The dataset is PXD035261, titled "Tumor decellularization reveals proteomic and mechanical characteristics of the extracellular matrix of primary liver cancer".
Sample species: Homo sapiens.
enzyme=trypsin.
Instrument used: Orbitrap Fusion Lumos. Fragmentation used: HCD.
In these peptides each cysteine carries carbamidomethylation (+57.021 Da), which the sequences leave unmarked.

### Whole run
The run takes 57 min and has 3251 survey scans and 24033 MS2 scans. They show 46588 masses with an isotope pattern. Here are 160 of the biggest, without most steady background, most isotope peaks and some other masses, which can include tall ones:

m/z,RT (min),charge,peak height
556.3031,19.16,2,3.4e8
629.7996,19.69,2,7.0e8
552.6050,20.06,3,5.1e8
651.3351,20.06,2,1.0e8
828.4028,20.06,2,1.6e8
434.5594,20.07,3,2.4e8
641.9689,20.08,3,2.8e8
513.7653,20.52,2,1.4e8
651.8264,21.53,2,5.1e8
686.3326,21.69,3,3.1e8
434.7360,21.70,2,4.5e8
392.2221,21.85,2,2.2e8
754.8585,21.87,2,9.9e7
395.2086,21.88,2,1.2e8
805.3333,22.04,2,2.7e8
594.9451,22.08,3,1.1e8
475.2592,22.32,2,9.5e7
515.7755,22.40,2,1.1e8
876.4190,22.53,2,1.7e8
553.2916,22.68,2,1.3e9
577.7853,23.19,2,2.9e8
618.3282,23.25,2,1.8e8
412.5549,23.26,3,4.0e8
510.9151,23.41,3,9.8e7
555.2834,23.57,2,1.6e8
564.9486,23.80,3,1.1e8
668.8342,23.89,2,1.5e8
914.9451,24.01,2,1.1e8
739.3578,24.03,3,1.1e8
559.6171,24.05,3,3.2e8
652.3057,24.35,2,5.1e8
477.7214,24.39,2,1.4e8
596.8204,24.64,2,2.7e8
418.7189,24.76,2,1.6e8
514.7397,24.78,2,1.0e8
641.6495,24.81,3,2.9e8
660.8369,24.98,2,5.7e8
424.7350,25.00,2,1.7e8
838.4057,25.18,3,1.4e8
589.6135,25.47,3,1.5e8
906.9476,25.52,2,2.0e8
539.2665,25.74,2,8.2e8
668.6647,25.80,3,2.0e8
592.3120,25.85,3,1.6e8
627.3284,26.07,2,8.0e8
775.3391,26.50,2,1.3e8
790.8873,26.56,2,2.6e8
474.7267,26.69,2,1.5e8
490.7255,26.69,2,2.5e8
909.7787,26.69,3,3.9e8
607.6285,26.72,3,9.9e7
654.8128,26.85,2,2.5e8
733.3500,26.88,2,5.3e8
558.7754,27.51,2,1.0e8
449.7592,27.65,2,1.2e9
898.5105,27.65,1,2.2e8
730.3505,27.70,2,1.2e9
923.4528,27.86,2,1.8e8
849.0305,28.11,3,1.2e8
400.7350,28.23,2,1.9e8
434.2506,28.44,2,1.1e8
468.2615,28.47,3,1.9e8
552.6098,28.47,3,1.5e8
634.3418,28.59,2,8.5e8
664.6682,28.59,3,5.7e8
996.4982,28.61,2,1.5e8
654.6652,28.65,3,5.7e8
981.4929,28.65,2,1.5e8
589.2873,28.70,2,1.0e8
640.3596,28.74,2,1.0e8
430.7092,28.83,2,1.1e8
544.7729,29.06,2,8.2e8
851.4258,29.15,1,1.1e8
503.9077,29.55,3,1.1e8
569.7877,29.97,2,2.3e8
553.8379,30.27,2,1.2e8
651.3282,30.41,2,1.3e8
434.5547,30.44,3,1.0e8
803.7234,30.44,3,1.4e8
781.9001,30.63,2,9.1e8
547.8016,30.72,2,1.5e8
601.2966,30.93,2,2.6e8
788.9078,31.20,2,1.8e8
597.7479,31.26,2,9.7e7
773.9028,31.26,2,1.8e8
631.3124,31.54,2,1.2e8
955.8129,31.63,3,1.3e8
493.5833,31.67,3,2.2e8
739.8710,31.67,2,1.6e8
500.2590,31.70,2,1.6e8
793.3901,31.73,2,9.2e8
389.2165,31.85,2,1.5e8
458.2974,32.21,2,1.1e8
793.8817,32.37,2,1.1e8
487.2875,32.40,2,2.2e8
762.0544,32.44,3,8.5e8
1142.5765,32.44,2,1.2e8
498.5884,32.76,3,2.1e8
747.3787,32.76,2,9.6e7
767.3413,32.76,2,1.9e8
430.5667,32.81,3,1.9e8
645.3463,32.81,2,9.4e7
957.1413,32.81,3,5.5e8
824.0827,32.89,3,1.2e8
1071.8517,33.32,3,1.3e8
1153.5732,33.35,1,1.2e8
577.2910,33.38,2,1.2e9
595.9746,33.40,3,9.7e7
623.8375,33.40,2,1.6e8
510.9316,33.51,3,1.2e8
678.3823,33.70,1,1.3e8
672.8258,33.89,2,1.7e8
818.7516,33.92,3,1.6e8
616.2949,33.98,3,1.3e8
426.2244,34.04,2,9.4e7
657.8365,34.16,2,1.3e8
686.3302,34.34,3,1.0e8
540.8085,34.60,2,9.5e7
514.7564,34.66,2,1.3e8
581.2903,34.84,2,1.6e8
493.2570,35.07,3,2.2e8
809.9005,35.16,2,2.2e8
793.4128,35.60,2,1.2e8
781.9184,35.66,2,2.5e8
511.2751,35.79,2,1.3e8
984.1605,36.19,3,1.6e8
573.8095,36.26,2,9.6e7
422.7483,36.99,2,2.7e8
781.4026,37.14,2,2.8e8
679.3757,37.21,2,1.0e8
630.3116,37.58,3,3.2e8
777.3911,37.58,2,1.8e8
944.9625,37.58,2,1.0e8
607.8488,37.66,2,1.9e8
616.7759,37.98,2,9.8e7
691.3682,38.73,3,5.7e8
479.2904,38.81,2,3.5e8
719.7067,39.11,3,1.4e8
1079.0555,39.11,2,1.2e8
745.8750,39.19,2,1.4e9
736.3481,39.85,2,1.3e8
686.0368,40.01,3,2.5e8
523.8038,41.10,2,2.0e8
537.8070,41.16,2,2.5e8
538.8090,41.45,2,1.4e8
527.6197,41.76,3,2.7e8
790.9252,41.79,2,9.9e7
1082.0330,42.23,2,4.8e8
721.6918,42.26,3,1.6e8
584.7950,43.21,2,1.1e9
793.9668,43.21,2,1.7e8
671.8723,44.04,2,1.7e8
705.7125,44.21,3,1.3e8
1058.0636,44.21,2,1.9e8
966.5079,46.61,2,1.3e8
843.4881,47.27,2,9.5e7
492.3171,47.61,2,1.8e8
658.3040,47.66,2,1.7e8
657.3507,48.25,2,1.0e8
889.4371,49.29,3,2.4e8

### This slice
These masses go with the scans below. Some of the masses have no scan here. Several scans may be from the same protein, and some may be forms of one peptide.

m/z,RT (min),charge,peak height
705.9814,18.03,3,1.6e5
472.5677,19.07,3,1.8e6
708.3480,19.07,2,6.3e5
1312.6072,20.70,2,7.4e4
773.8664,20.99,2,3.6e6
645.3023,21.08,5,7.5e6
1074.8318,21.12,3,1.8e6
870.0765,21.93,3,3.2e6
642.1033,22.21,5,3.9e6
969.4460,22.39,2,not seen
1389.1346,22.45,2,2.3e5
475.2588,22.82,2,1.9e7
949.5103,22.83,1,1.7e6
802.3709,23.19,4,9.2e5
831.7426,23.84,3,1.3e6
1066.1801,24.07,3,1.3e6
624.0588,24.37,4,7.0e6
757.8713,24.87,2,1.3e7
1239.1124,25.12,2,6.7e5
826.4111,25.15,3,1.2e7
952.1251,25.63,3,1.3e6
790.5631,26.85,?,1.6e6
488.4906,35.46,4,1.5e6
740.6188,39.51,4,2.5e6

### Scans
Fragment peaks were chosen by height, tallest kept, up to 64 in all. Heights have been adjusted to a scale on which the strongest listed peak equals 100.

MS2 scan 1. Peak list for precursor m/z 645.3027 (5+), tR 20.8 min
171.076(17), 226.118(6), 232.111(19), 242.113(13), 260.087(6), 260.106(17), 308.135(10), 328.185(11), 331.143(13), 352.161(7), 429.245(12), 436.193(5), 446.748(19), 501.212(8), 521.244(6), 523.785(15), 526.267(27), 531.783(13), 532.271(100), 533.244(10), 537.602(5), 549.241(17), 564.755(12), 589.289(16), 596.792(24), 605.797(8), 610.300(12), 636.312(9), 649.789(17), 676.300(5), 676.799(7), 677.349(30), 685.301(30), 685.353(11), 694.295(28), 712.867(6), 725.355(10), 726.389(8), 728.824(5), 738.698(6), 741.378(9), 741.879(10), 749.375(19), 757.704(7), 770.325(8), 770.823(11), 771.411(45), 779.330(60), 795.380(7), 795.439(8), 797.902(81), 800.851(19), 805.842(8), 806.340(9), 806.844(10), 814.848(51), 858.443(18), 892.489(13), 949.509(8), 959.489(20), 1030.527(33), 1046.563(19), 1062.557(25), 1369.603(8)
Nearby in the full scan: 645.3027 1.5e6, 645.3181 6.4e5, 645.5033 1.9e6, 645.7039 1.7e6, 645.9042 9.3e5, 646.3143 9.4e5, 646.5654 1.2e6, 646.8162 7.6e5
Ranking:
- DGSP(ox)GGKGDRGENGSP(ox)GAP(ox)GAP(ox)GHPGPP(ox)GPVGPAGK (prob. 15%)
- DGSP(ox)GGKGDRGENGSP(ox)GAP(ox)GAPGHP(ox)GPP(ox)GPVGPAGK (prob. 15%)
- something else (prob. 70%)
Annotation, taking the likeliest candidate: internal-P(ox)G (171.076), internal-GPA (226.118), internal-P(ox)GA (242.113), b3 (260.087), internal-P(ox)GH (308.135), y5 (429.245), y10 2+ (446.748), y12 2+ (523.785), y18 3+ (532.271), internal-P(ox)GAP(ox)GH (549.241), y15 2+ (677.349), b15 2+ (694.295), y16 2+ (712.867), y17 2+ (741.378), y17 2+ 13C (741.879), b17-H2O 2+ (770.325), b17-NH3 2+ (770.823), b17 2+ (779.330), y9 (795.439), y18 2+ (797.902), b18-H2O 2+ (805.842), b18-NH3 2+ (806.340), b18-NH3 2+ 13C (806.844), b18 2+ (814.848), y10 (892.489), y11 (949.509), y12 (1046.563)

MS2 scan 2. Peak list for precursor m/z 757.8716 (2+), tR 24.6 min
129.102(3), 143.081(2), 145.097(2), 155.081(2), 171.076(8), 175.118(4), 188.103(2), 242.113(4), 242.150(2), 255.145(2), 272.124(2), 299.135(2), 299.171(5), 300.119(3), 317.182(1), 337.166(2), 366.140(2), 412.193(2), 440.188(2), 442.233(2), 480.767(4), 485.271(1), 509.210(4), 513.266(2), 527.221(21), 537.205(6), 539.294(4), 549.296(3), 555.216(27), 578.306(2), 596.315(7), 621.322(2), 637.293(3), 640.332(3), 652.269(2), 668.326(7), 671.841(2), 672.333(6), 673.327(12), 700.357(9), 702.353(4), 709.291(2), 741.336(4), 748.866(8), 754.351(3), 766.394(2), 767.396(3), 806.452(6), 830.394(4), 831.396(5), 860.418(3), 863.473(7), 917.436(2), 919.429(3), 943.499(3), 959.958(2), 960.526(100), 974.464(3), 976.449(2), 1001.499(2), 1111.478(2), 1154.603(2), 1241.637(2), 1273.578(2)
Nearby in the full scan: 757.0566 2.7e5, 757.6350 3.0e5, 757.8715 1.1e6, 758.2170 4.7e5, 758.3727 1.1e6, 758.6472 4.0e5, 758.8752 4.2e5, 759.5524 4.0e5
Ranking:
- DGTSGHPGPIGPP(ox)GPR (prob. 70%)
- something else (prob. 30%)
Annotation: internal-P(ox)G-CO (143.081), internal-PG (155.081), internal-P(ox)G (171.076), y1 (175.118), y2-NH3 (255.145), y10 2+ (480.767), a6 (527.221), b6-H2O (537.205), y5 (539.294), y11 2+ (549.296), b6 (555.216), y6 (596.315), y13 2+ (621.322), b7 (652.269), y14 2+ (671.841), y15 2+ (700.357), b8 (709.291), precursor-H2O 2+ (748.866), y8 (806.452), y9 (863.473), b10 (919.429), y10-NH3 (943.499), y10 (960.526), b11 (976.449), y12 (1154.603), y13 (1241.637)

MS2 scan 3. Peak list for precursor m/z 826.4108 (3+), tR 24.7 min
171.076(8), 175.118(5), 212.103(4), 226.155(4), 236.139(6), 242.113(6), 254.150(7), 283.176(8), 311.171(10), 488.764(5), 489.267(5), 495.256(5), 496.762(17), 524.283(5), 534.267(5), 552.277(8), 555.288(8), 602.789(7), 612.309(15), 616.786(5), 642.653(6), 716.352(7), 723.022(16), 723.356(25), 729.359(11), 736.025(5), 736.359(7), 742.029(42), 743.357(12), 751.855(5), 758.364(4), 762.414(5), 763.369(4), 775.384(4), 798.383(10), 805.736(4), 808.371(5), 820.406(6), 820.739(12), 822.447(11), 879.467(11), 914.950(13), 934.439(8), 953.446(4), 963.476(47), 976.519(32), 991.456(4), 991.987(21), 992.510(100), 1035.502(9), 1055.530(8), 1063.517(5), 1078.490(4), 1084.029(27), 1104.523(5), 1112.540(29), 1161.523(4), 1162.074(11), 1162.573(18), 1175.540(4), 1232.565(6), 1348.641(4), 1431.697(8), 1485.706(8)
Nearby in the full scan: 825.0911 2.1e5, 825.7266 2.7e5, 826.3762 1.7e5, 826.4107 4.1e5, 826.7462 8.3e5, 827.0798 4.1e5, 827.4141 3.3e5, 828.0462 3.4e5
Ranking:
- GPVGPSGPPGKDGTSGHP(ox)GPIGPP(ox)GP(ox)R (prob. 35%)
- GPVGPSGPPGKDGTSGHP(ox)GPIGP(ox)P(ox)GPR (prob. 35%)
- something else (prob. 30%)
Annotation, taking the likeliest candidate: internal-P(ox)G (171.076), y1 (175.118), a3 (226.155), b3-H2O (236.139), internal-GPS (242.113), b3 (254.150), a4 (283.176), b4 (311.171), b6 (495.256), y10 2+ (496.762), a7 (524.283), b7-H2O (534.267), b7 (552.277), y5 (555.288), y6 (612.309), y15 2+ (716.352), y24 3+ (742.029), b17 2+ (743.357), precursor-H2O 3+ (820.406), precursor-NH3 3+ (820.739), y8 (822.447), y9 (879.467), y19 2+ (914.950), y20 2+ (963.476), y21 2+ (991.987), y10 (992.510), y22 2+ (1035.502), y23 2+ (1084.029), y24 2+ (1112.540), y25 2+ (1162.074), y25 2+ 13C (1162.573), b16 (1348.641), y15 (1431.697), b17 (1485.706)

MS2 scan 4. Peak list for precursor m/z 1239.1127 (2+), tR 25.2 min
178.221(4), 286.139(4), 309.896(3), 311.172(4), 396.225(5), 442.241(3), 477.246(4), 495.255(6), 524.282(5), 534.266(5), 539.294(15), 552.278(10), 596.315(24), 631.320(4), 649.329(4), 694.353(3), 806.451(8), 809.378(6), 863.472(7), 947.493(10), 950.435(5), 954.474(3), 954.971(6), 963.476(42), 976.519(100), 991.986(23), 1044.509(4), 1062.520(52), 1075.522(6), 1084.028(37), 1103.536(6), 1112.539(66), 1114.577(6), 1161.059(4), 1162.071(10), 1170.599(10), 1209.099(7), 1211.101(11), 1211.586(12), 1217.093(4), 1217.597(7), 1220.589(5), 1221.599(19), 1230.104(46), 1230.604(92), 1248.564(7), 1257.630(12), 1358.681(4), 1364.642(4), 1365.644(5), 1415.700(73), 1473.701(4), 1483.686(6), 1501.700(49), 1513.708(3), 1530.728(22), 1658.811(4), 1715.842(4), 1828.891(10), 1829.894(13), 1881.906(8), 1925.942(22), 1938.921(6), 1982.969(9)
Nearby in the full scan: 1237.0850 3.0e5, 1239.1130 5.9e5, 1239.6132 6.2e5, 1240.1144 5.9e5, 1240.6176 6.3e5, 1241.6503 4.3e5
Ranking:
- GPVGPSGPP(ox)GKDGTSGHP(ox)GPIGPP(ox)GPR (prob. 70%)
- something else (prob. 30%)
Annotation: b4 (311.172), internal-PP(ox)GK (396.225), y4 (442.241), b6-H2O (477.246), b6 (495.255), a7 (524.282), b7-H2O (534.266), y5 (539.294), b7 (552.278), y6 (596.315), b8-H2O (631.320), b8 (649.329), y8 (806.451), y9 (863.472), b11 (947.493), y20-H2O 2+ (954.474), y20-NH3 2+ (954.971), y20 2+ (963.476), y10 (976.519), y21 2+ (991.986), b12-H2O (1044.509), b12 (1062.520), y23-NH3 2+ (1075.522), y23 2+ (1084.028), b25 2+ (1103.536), y24 2+ (1112.539), y25 2+ (1162.071), y12 (1170.599), b14 (1220.589), precursor-H2O 2+ (1230.104), precursor-NH3 2+ (1230.604), y13 (1257.630), y14 (1358.681), b16 (1364.642), b16 13C (1365.644), y15 (1415.700), a17 (1473.701), b17-H2O (1483.686), b17 (1501.700), y16-NH3 (1513.708), y16 (1530.728), y17 (1658.811), y18 (1715.842), y19 (1828.891), y19 13C (1829.894), b21 (1881.906), y20 (1925.942), b22 (1938.921), y21 (1982.969)

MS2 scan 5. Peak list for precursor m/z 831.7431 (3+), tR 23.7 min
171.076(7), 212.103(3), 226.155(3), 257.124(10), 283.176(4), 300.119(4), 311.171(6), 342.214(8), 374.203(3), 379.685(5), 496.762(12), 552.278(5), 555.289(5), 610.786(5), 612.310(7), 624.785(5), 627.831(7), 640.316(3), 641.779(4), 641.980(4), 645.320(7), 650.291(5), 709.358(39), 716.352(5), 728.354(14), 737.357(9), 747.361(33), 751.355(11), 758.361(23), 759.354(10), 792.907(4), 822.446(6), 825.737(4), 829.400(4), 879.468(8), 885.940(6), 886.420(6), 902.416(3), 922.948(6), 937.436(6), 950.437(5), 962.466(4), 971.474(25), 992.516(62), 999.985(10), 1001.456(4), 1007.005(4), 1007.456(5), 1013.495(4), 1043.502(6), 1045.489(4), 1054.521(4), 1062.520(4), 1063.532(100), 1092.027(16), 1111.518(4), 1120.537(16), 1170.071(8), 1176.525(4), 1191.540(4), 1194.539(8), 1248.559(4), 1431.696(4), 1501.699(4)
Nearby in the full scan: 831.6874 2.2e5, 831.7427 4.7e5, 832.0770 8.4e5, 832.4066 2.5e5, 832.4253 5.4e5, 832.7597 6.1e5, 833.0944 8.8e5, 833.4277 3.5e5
Ranking:
- GPVGPSGPP(ox)GKDGTSGHP(ox)GPIGP(ox)P(ox)GPR (prob. 35%)
- GPVGPSGPP(ox)GKDGTSGHP(ox)GPIGPP(ox)GP(ox)R (prob. 35%)
- something else (prob. 30%)
Annotation, taking the likeliest candidate: internal-P(ox)G (171.076), a3 (226.155), a4 (283.176), b4 (311.171), y10 2+ (496.762), b7 (552.278), y5 (555.289), y6 (612.310), y15 2+ (716.352), y24 3+ (747.361), b17 2+ (751.355), y8 (822.446), precursor-H2O 3+ (825.737), y17-NH3 2+ (829.400), y9 (879.468), y19 2+ (922.948), y20-H2O 2+ (962.466), y20 2+ (971.474), y10 (992.516), y21 2+ (999.985), y22 2+ (1043.502), b12-NH3 (1045.489), b12 (1062.520), y23 2+ (1092.027), b25 2+ (1111.518), y24 2+ (1120.537), y25 2+ (1170.071), y15 (1431.696), b17 (1501.699)

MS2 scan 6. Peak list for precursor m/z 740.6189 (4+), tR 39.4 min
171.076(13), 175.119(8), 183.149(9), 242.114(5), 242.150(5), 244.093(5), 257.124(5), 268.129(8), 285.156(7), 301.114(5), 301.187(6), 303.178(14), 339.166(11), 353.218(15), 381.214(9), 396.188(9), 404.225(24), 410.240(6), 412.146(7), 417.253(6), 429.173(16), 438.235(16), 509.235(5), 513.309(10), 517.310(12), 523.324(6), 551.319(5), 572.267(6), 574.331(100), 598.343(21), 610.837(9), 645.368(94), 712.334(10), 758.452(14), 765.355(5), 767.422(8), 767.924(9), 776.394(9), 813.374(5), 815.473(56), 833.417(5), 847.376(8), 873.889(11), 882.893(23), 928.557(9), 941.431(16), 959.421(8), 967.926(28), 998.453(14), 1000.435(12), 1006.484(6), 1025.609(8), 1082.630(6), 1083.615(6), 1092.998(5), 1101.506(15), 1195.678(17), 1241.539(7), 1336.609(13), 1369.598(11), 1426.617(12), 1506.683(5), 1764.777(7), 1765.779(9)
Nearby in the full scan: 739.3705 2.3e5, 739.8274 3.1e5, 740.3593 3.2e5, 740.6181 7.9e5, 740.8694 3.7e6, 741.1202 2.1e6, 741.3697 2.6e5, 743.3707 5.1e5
Ranking:
- GDAGQP(ox)GEKGSP(ox)GAQGPP(ox)GAP(ox)GPLGIAGITGAR (prob. 65%)
- something else (prob. 35%)
Annotation: internal-P(ox)G (171.076), y1 (175.119), internal-QP(ox) (242.114), internal-GIA (242.150), b3 (244.093), internal-AGQ (257.124), internal-GPP(ox) (268.129), b4 (301.114), y3 (303.178), internal-PP(ox)GA (339.166), internal-P(ox)GPL (381.214), internal-QGPP(ox) (396.188), y4 (404.225), b5-NH3 (412.146), b5 (429.173), internal-P(ox)GPLG (438.235), internal-PP(ox)GAP(ox)G (509.235), y11 2+ (513.309), y5 (517.310), internal-P(ox)GPLGI (551.319), internal-P(ox)GEKGS (572.267), y6 (574.331), y13 2+ (598.343), y7 (645.368), y8 (758.452), y17 2+ (767.422), y17 2+ 13C (767.924), y9 (815.473), b19 2+ (847.376), b20-H2O 2+ (873.889), b20 2+ (882.893), y10 (928.557), b22-NH3 2+ (959.421), b22 2+ (967.926), b11 (1000.435), y11 (1025.609), y12 (1082.630), b25-NH3 2+ (1092.998), b25 2+ (1101.506), y13 (1195.678), b14 (1241.539), b15 (1369.598), b16 (1426.617), b20 (1764.777), b20 13C (1765.779)

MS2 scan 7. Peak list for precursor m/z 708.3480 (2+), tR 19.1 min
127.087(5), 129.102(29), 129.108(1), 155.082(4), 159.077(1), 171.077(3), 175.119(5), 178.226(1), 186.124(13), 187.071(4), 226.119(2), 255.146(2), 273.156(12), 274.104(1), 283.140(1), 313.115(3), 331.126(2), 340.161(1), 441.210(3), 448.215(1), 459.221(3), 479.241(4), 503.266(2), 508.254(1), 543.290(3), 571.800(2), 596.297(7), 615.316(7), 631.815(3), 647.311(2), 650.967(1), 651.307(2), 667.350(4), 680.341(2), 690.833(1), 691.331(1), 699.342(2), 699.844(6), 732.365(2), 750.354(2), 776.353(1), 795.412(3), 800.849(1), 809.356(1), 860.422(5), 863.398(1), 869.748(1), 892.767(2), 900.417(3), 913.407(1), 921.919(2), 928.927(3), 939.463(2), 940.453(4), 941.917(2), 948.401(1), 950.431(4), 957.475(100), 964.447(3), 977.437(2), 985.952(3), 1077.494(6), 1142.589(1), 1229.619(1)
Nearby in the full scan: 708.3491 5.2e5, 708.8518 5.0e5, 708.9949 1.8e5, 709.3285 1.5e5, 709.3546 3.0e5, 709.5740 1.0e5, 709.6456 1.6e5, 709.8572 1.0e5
Ranking:
- GESGKPGANGLSGER (prob. 99%)
Annotation: internal-PG-CO (127.087), internal-PG (155.082), a2 (159.077), y1 (175.119), internal-GK (186.124), b2 (187.071), internal-PGA (226.119), internal-SGK-H2O (255.146), internal-SGK (273.156), b3 (274.104), b4-H2O (313.115), b4 (331.126), internal-PGAN (340.161), b5-H2O (441.210), y4 (448.215), b5 (459.221), y10 2+ (479.241), y11 2+ (543.290), y12 2+ (571.800), y13 2+ (615.316), precursor-H2O 2+ (699.342), y7 (732.365), y9 (860.422), y10-H2O (939.463), y10-NH3 (940.453), y10 (957.475), y12 (1142.589), y13 (1229.619)

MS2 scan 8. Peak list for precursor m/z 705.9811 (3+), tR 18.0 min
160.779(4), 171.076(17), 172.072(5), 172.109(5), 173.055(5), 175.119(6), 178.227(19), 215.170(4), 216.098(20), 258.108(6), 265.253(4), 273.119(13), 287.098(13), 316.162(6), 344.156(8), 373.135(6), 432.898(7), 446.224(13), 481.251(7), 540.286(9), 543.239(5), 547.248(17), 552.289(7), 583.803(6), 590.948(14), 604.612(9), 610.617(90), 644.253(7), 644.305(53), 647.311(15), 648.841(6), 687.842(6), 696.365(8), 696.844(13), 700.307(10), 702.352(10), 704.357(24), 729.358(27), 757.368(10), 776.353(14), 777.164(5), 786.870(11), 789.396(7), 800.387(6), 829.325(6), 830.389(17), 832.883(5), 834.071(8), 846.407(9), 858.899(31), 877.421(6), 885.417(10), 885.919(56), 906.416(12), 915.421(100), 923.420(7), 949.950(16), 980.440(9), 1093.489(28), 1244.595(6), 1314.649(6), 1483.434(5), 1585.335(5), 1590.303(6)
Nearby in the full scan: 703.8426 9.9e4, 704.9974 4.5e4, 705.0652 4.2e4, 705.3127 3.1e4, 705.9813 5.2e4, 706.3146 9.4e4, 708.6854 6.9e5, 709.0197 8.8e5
Ranking:
- DGNP(ox)GSDGLP(ox)GRDGSP(ox)GGKGDR (prob. 75%)
- something else (prob. 25%)
Annotation: b2 (173.055), y1 (175.119), internal-P(ox)GS (258.108), y2-NH3 (273.119), b3 (287.098), internal-P(ox)GSD (373.135), internal-P(ox)GSDGL (543.239), y19 3+ (610.617), y13 2+ (644.305), precursor-NH3 3+ (700.307), y7 (702.352), y15 2+ (729.358), y16 2+ (786.870), b9 (829.325), y17 2+ (830.389), y9 (846.407), y18 2+ (858.899), y19-H2O 2+ (906.416), y19 2+ (915.421)

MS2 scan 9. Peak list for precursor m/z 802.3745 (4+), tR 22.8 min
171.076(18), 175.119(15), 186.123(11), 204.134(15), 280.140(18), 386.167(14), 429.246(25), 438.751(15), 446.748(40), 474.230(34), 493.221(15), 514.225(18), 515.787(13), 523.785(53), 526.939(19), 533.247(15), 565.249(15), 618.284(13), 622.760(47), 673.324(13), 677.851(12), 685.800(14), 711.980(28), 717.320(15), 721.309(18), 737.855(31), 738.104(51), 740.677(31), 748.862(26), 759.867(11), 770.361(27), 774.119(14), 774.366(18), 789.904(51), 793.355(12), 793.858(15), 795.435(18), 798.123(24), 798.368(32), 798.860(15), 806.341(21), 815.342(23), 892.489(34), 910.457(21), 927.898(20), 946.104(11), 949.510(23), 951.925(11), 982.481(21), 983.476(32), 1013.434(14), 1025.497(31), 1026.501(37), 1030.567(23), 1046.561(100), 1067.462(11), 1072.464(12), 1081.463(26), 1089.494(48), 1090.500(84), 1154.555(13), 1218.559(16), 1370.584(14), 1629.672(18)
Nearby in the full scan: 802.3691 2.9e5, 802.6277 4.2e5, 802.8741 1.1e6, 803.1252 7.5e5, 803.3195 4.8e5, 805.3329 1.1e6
Ranking:
- DGSP(ox)GGKGDRGENGSP(ox)GAPGAP(ox)GHPGPP(ox)GPVGPAGK (prob. 15%)
- DGSP(ox)GGKGDRGENGSP(ox)GAP(ox)GAPGHPGPP(ox)GPVGPAGK (prob. 15%)
- something else (prob. 70%)
Annotation, taking the likeliest candidate: y2-H2O (186.123), y2 (204.134), y5 (429.246), y10 2+ (446.748), y12 2+ (523.785), y18 3+ (526.939), internal-PGAP(ox)GH (533.247), b12 2+ (565.249), y18 2+ (789.904), y9 (795.435), precursor-NH3 4+ (798.123), precursor-NH3 4+ 13C (798.368), b18-NH3 2+ (806.341), y10 (892.489), y21 2+ (910.457), y11 (949.510), y23 2+ (982.481), y12 (1046.561), b24-NH3 2+ (1072.464)

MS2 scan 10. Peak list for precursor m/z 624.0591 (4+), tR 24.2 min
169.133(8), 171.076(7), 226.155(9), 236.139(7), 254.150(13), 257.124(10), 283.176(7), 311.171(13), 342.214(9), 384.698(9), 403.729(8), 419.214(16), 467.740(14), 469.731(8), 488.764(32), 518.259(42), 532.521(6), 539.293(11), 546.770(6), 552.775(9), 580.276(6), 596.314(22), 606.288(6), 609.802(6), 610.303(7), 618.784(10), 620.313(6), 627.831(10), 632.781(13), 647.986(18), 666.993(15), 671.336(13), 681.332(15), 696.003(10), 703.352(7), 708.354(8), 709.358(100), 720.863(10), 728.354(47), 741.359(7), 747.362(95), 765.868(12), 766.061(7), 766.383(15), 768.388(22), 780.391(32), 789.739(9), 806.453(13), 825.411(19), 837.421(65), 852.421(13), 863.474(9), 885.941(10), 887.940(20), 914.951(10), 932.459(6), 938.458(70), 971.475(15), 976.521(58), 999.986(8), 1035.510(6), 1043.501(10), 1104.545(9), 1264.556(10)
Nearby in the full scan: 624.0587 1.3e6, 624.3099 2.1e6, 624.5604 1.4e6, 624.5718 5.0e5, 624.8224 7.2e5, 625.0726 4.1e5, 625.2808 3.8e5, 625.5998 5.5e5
Ranking:
- GPVGPSGP(ox)P(ox)GKDGTSGHP(ox)GPIGPP(ox)GPR (prob. 65%)
- something else (prob. 35%)
Annotation: internal-GP(ox) (171.076), a3 (226.155), b3-H2O (236.139), b3 (254.150), a4 (283.176), b4 (311.171), y8 2+ (403.729), y10 2+ (488.764), y5 (539.293), y6 (596.314), y26 4+ (609.802), y19 3+ (610.303), y13-H2O 2+ (620.313), y20 3+ (647.986), y21 3+ (666.993), y14-NH3 2+ (671.336), y22 3+ (696.003), y15 2+ (708.354), y23 3+ (728.354), b25 3+ (741.359), y24 3+ (747.362), y16 2+ (765.868), y25 3+ (780.391), y8 (806.453), y9 (863.474), y19 2+ (914.951), y20 2+ (971.475), y10 (976.521), y21 2+ (999.986), y22 2+ (1043.501)

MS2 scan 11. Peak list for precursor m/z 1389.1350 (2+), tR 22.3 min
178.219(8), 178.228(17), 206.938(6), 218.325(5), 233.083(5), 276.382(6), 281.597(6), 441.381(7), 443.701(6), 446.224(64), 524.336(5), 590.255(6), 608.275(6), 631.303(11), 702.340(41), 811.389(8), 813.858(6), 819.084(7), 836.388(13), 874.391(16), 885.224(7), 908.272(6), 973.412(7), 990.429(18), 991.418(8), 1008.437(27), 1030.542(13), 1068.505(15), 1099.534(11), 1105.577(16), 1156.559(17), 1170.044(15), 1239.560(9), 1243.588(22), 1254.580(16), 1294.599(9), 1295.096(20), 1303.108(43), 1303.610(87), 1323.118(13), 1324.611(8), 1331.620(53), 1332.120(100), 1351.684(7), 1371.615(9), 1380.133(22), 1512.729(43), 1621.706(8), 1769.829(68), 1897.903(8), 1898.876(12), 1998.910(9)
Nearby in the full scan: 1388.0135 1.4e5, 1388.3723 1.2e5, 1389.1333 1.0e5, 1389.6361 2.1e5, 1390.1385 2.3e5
Ranking:
- DGPP(ox)GPAGNTGAP(ox)GSP(ox)GVSGPKGDAGQP(ox)GEK (prob. 35%)
- something else (prob. 65%)
Annotation: y4 (446.224), b7-H2O (590.255), y6 (631.303), y7 (702.340), y9 (874.391), b12-H2O (990.429), b12-NH3 (991.418), b12 (1008.437), y11 (1099.534), y12 (1156.559), y13 (1243.588), y28 2+ (1254.580), y29-NH3 2+ (1294.599), y29-NH3 2+ 13C (1295.096), y29 2+ (1303.108), y29 2+ 13C (1303.610), y30 2+ (1331.620), y30 2+ 13C (1332.120), precursor-H2O 2+ (1380.133), y16 (1512.729), b19 (1621.706), y19 (1769.829), y21 (1897.903)

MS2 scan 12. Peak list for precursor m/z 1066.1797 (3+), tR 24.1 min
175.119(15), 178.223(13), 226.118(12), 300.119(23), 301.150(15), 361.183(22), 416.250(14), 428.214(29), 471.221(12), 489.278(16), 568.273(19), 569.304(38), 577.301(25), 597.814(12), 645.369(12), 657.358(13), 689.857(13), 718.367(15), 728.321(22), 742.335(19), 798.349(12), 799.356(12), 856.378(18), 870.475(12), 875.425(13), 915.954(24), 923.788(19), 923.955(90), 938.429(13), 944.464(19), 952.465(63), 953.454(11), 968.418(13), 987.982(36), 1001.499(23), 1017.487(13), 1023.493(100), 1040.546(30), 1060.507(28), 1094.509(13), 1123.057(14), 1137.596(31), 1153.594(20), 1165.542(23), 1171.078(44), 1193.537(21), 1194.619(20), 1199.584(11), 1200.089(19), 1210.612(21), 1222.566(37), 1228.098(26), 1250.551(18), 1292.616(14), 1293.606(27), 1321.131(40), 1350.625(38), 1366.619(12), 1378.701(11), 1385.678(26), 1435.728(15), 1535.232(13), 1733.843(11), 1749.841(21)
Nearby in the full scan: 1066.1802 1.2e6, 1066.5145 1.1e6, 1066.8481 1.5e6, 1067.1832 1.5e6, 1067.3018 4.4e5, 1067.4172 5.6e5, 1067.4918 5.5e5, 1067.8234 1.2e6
Ranking:
- GAP(ox)GEKGEGGPP(ox)GVAGPP(ox)GGSGP(ox)AGPP(ox)GPQGVKGER (prob. 55%)
- GAP(ox)GEKGEGGPP(ox)GVAGPP(ox)GGSGPAGP(ox)P(ox)GPQGVKGER (prob. 5%)
- something else (prob. 40%)
Annotation, taking the likeliest candidate: y1 (175.119), internal-PQ (226.118), internal-P(ox)GE (300.119), y3 (361.183), internal-P(ox)GEK (428.214), y4 (489.278), y11 2+ (569.304), y12 2+ (597.814), y6 (645.369), y14 2+ (689.857), y15 2+ (718.367), b8 (742.335), b9 (799.356), b10 (856.378), y8 (870.475), y19 2+ (875.425), y20 2+ (923.955), y21 2+ (952.465), y22 2+ (987.982), y34 3+ (1023.493), y10 (1040.546), precursor-NH3 3+ (1060.507), y11 (1137.596), y26 2+ (1171.078), y12 (1194.619), y27 2+ (1199.584), y27 2+ 13C (1200.089), b14 (1222.566), y28 2+ (1228.098), y29 2+ (1292.616), b15 (1293.606), y30 2+ (1321.131), b16 (1350.625), y14 (1378.701), y15 (1435.728), y19 (1749.841)

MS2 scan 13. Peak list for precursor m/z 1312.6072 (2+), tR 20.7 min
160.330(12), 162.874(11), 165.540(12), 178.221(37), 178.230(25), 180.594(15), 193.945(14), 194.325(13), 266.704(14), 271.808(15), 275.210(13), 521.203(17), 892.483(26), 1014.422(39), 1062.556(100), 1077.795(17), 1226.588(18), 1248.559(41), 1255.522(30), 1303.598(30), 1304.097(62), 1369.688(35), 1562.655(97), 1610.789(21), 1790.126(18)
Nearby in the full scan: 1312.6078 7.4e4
Ranking:
- GDRGENGSP(ox)GAP(ox)GAP(ox)GHP(ox)GPP(ox)GPVGPAGK (prob. 30%)
- something else (prob. 70%)
Annotation: y10 (892.483), b11 (1014.422), y12 (1062.556), y27 2+ (1226.588), b14 (1255.522), precursor-H2O 2+ (1303.598), precursor-NH3 2+ (1304.097), y15 (1369.688), b17 (1562.655), y18 (1610.789)

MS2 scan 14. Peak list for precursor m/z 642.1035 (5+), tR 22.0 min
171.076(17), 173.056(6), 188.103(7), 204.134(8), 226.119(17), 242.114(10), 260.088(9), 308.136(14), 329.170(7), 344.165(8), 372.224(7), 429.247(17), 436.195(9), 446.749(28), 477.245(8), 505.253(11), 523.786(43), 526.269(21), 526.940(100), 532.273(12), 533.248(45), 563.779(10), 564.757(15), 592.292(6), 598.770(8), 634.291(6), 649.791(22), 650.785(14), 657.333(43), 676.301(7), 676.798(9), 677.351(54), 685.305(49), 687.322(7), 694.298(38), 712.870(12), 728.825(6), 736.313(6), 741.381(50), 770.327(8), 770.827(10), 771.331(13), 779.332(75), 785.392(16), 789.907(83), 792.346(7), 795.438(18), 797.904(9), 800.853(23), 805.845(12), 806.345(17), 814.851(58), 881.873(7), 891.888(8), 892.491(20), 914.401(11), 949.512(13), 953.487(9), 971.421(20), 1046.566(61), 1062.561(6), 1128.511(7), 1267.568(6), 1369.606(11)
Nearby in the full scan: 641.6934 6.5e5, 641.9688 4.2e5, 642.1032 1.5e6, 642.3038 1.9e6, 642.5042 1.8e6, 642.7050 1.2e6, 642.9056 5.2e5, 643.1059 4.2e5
Ranking: no reliable match

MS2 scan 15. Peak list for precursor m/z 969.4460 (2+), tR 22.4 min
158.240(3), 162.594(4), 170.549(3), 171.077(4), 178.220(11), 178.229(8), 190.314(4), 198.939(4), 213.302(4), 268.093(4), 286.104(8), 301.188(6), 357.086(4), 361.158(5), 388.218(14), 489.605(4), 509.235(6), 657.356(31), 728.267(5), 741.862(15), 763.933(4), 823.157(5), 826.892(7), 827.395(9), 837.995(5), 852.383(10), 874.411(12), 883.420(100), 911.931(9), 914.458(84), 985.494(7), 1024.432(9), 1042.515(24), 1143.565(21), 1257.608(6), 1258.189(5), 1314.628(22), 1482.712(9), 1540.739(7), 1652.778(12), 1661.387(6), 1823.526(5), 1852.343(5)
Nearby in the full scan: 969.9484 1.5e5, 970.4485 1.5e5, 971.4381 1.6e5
Ranking:
- DGP(ox)P(ox)GPAGNTGAP(ox)GSP(ox)GVSGPK (prob. 75%)
- something else (prob. 25%)
Annotation: internal-GP(ox) (171.077), b3-H2O (268.093), b3 (286.104), y3 (301.188), y4 (388.218), internal-P(ox)P(ox)GPAG (509.235), y7 (657.356), y17 2+ (741.862), y19 2+ (826.892), y19 2+ 13C (827.395), y20-H2O 2+ (874.411), y20 2+ (883.420), y21 2+ (911.931), y10 (914.458), y11 (985.494), b12 (1024.432), y12 (1042.515), y13 (1143.565), y14 (1257.608), y15 (1314.628), y17 (1482.712), y19 (1652.778)

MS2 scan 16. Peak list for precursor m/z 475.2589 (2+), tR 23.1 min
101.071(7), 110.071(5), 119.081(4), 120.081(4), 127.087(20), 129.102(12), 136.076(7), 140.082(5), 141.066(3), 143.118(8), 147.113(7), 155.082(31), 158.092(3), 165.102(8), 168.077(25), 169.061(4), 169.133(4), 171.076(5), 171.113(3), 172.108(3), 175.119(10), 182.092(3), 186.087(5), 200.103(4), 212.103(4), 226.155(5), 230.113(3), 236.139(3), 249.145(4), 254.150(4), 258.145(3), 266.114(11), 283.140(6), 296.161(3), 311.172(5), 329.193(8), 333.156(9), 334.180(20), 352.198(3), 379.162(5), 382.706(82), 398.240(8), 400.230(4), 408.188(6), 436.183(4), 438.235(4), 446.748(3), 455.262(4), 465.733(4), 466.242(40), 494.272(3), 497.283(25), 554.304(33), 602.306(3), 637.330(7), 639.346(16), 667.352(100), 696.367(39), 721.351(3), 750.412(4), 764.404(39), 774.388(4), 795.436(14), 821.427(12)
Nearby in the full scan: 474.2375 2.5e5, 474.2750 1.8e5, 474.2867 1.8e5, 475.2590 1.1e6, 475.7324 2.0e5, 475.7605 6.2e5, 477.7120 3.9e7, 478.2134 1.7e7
Ranking:
- GPVGPSGPPGK (prob. 99%)
Annotation: a2 (127.087), y1-H2O (129.102), y1 (147.113), b2 (155.082), a3 (226.155), b3-H2O (236.139), b3 (254.150), b4 (311.172), y4 (398.240), y5-NH3 (438.235), y10 2+ (446.748), y5 (455.262), y7 (639.346), y8 (696.367), y9 (795.436)

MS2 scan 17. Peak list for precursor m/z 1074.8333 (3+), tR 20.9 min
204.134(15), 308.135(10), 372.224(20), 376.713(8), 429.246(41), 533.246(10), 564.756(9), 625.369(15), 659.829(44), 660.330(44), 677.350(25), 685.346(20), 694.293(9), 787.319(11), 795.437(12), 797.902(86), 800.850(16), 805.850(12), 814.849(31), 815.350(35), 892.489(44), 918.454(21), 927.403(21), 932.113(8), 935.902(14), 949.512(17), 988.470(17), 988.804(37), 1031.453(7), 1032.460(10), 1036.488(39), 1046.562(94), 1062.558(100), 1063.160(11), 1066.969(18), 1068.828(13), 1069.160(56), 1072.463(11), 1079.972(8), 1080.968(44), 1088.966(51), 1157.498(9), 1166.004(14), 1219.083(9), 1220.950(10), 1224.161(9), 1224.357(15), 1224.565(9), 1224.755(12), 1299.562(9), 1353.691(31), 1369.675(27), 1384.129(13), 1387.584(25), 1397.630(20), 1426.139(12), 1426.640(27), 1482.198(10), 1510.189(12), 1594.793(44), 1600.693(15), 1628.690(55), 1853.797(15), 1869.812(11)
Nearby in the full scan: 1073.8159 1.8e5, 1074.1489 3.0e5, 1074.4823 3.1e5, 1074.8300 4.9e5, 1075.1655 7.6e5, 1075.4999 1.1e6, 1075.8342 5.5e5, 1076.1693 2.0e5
Ranking:
- DGSP(ox)GGKGDRGENGSP(ox)GAPGAP(ox)GHP(ox)GPP(ox)GPVGPAGK (prob. 40%)
- something else (prob. 60%)
Annotation: y2 (204.134), internal-P(ox)GH (308.135), y4 (372.224), y5 (429.246), internal-PGAP(ox)GH (533.246), y7 (625.369), y15 2+ (685.346), b15 2+ (694.293), b9 (787.319), y9 (795.437), y18 2+ (797.902), b18-H2O 2+ (805.850), b18 2+ (814.849), b18 2+ 13C (815.350), y10 (892.489), y21 2+ (918.454), b21 2+ (927.403), y11 (949.512), y33 3+ (988.470), y33 3+ 13C (988.804), y35 3+ (1036.488), y12 (1062.558), precursor-H2O 3+ (1068.828), precursor-NH3 3+ (1069.160), b24-NH3 2+ (1072.463), b24 2+ (1080.968), b26-NH3 2+ (1157.498), b26 2+ (1166.004), b29 2+ (1299.562), y15 (1369.675), b15 (1387.584), b31 2+ (1397.630), b32 2+ (1426.139), b32 2+ 13C (1426.640), y33 2+ (1482.198), b34 2+ (1510.189), y18 (1594.793), a18 (1600.693), b18 (1628.690), b21 (1853.797)

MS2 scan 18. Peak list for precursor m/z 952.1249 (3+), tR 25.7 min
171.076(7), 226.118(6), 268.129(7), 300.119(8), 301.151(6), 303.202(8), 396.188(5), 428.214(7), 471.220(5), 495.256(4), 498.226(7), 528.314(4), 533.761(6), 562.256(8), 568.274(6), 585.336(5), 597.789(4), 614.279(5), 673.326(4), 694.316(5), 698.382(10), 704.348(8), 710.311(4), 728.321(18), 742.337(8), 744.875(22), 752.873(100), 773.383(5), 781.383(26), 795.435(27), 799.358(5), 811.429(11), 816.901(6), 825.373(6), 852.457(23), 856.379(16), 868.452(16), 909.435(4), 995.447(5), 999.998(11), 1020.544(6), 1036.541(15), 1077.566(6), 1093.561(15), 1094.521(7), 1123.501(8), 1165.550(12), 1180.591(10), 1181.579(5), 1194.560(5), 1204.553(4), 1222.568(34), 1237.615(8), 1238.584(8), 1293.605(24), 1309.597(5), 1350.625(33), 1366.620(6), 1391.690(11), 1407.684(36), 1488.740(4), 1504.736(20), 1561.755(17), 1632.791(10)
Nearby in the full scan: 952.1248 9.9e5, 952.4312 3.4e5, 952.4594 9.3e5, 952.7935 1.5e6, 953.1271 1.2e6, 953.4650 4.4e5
Ranking:
- GAP(ox)GEKGEGGPP(ox)GVAGPP(ox)GGSGP(ox)AGPP(ox)GPQGVK (prob. 40%)
- GAP(ox)GEKGEGGPP(ox)GVAGPP(ox)GGSGPAGP(ox)P(ox)GPQGVK (prob. 15%)
- something else (prob. 45%)
Annotation, taking the likeliest candidate: internal-P(ox)G (171.076), internal-PQ (226.118), internal-GPP(ox) (268.129), internal-P(ox)GE (300.119), y3 (303.202), internal-P(ox)GPQ (396.188), internal-P(ox)GEK (428.214), internal-PP(ox)GVAG (495.256), y5 (528.314), b13 2+ (562.256), y6 (585.336), internal-P(ox)GEKGE (614.279), y7 (698.382), y16 2+ (704.348), b8 (742.337), y17 2+ (752.873), y18 2+ (781.383), y8 (795.435), b9 (799.358), y19 2+ (816.901), y9 (852.457), b10 (856.379), y31 3+ (909.435), y23 2+ (999.998), y11 (1036.541), y12 (1093.561), b13 (1123.501), y13 (1180.591), b14-H2O (1204.553), b14 (1222.568), y14 (1237.615), b15 (1293.605), b16 (1350.625), y16 (1407.684), y17 (1504.736), y18 (1561.755), y19 (1632.791)

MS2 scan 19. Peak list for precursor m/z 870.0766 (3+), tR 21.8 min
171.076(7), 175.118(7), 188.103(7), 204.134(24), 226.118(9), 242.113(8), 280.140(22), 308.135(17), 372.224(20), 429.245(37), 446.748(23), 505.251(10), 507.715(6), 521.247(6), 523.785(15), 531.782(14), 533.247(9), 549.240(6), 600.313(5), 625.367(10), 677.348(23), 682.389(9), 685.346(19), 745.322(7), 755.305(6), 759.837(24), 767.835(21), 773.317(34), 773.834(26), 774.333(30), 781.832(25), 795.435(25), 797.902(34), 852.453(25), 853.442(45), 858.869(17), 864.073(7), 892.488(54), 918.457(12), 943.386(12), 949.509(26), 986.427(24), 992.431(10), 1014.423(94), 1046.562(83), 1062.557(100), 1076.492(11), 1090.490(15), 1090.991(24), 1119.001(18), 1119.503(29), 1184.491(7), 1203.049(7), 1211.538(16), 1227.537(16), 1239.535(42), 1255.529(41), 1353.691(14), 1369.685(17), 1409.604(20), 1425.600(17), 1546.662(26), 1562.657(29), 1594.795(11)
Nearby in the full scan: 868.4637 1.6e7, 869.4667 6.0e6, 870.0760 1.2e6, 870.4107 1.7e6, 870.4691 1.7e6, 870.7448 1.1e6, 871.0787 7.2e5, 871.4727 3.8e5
Ranking:
- GDRGENGSP(ox)GAP(ox)GAPGHP(ox)GPP(ox)GPVGPAGK (prob. 60%)
- GDRGENGSP(ox)GAP(ox)GAP(ox)GHPGPP(ox)GPVGPAGK (prob. 10%)
- something else (prob. 30%)
Annotation, taking the likeliest candidate: internal-P(ox)G (171.076), y2 (204.134), internal-GAP (226.118), internal-P(ox)GA (242.113), internal-GHP(ox) (308.135), y4 (372.224), y5 (429.245), y10 2+ (446.748), b11 2+ (507.715), y12 2+ (531.782), internal-P(ox)GAPGH (533.247), y13 2+ (600.313), y7 (625.367), y15 2+ (677.348), y8 (682.389), a8 (745.322), b8-H2O (755.305), b8 (773.317), b17 2+ (773.834), b17 2+ 13C (774.333), y9 (795.435), y18 2+ (797.902), b19 2+ (858.869), precursor-H2O 3+ (864.073), y10 (892.488), y21 2+ (918.457), b10 (943.386), y11 (949.509), a11 (986.427), b22 2+ (992.431), b11 (1014.423), y12 (1062.557), b24 2+ (1090.490), b24 2+ 13C (1090.991), b25 2+ (1119.001), b25 2+ 13C (1119.503), b13 (1184.491), b27 2+ (1203.049), a14 (1227.537), b14 (1255.529), y15 (1353.691), b16 (1409.604), b17 (1546.662), y18 (1594.795)

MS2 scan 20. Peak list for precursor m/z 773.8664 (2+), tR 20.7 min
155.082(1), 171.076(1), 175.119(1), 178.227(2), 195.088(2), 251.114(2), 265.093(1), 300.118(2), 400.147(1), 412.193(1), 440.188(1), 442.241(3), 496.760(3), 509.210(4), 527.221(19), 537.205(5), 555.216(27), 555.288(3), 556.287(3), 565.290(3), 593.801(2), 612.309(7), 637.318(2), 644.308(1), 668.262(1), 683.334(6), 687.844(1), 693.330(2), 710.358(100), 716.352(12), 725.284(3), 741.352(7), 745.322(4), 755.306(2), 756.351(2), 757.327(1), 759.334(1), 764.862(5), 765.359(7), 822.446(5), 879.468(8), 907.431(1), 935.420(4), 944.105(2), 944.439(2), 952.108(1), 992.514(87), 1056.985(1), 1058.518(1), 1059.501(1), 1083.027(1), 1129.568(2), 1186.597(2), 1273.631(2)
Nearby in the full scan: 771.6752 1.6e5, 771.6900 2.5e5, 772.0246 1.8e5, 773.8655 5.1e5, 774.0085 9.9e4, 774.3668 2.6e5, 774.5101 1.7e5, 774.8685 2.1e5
Ranking:
- DGTSGHP(ox)GPIGP(ox)P(ox)GPR (prob. 65%)
- something else (prob. 35%)
Annotation: internal-GP (155.082), internal-P(ox)G (171.076), y1 (175.119), internal-GH (195.088), internal-HP(ox) (251.114), b5-H2O (400.147), y4 (442.241), y10 2+ (496.760), a6 (527.221), b6-H2O (537.205), b6 (555.216), y5 (555.288), y11 2+ (565.290), y12 2+ (593.801), y6 (612.309), y13 2+ (637.318), b7 (668.262), y14 2+ (687.844), y15 2+ (716.352), b8 (725.284), precursor-H2O 2+ (764.862), precursor-NH3 2+ (765.359), y8 (822.446), y9 (879.468), a10 (907.431), b10 (935.420), y10 (992.514), y11 (1129.568), y12 (1186.597), y13 (1273.631)

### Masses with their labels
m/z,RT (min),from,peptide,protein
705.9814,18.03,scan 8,DGNP(ox)GSDGLP(ox)GRDGSP(ox)GGKGDR (uncertain),"COL3A1, if the peptide is right"
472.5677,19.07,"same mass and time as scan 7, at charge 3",GESGKPGANGLSGER,COL3A1
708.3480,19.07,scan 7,GESGKPGANGLSGER,COL3A1
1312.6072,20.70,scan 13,GDRGENGSP(ox)GAP(ox)GAP(ox)GHP(ox)GPP(ox)GPVGPAGK (only a guess),"COL3A1, if the peptide is right"
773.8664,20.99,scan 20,DGTSGHP(ox)GPIGP(ox)P(ox)GPR (uncertain),"COL3A1, if the peptide is right"
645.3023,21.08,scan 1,DGSP(ox)GGKGDRGENGSP(ox)GAP(ox)GAP(ox)GHPGPP(ox)GPVGPAGK (only a guess),"COL3A1, if the peptide is right"
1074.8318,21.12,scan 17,DGSP(ox)GGKGDRGENGSP(ox)GAPGAP(ox)GHP(ox)GPP(ox)GPVGPAGK (only a guess),"COL3A1, if the peptide is right"
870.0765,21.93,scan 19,GDRGENGSP(ox)GAP(ox)GAPGHP(ox)GPP(ox)GPVGPAGK (uncertain),"COL3A1, if the peptide is right"
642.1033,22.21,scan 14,unknown,-
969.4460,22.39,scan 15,DGP(ox)P(ox)GPAGNTGAP(ox)GSP(ox)GVSGPK (uncertain),"COL3A1, if the peptide is right"
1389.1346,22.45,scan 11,DGPP(ox)GPAGNTGAP(ox)GSP(ox)GVSGPKGDAGQP(ox)GEK (only a guess),"COL3A1, if the peptide is right"
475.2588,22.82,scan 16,GPVGPSGPPGK,COL3A1
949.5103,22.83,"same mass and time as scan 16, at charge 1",GPVGPSGPPGK,COL3A1
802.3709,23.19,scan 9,DGSP(ox)GGKGDRGENGSP(ox)GAPGAP(ox)GHPGPP(ox)GPVGPAGK (only a guess),"COL3A1, if the peptide is right"
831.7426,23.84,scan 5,GPVGPSGPP(ox)GKDGTSGHP(ox)GPIGP(ox)P(ox)GPR (only a guess),"COL3A1, if the peptide is right"
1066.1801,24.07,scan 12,GAP(ox)GEKGEGGPP(ox)GVAGPP(ox)GGSGP(ox)AGPP(ox)GPQGVKGER (uncertain),"COL3A1, if the peptide is right"
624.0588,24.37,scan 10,GPVGPSGP(ox)P(ox)GKDGTSGHP(ox)GPIGPP(ox)GPR (uncertain),"COL3A1, if the peptide is right"
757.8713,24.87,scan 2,DGTSGHPGPIGPP(ox)GPR (uncertain),"COL3A1, if the peptide is right"
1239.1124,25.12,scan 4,GPVGPSGPP(ox)GKDGTSGHP(ox)GPIGPP(ox)GPR (uncertain),"COL3A1, if the peptide is right"
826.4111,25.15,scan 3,GPVGPSGPPGKDGTSGHP(ox)GPIGPP(ox)GP(ox)R (only a guess),"COL3A1, if the peptide is right"
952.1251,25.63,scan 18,GAP(ox)GEKGEGGPP(ox)GVAGPP(ox)GGSGP(ox)AGPP(ox)GPQGVK (only a guess),"COL3A1, if the peptide is right"
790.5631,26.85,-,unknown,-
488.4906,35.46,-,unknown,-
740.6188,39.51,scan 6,GDAGQP(ox)GEKGSP(ox)GAQGPP(ox)GAP(ox)GPLGIAGITGAR (uncertain),"COL3A1, if the peptide is right"

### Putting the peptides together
- Scans 7 and 16: 2 peptides of Collagen alpha-1(III) chain (COL3A1, P02461). These scans cover residues 978-992 and 1140-1150 of its 1466 residues. Scans 1, 2, 3, 4, 5, 6, 8, 9, 10, 11, 12, 13, 15, 17, 18, 19 and 20 may belong here too.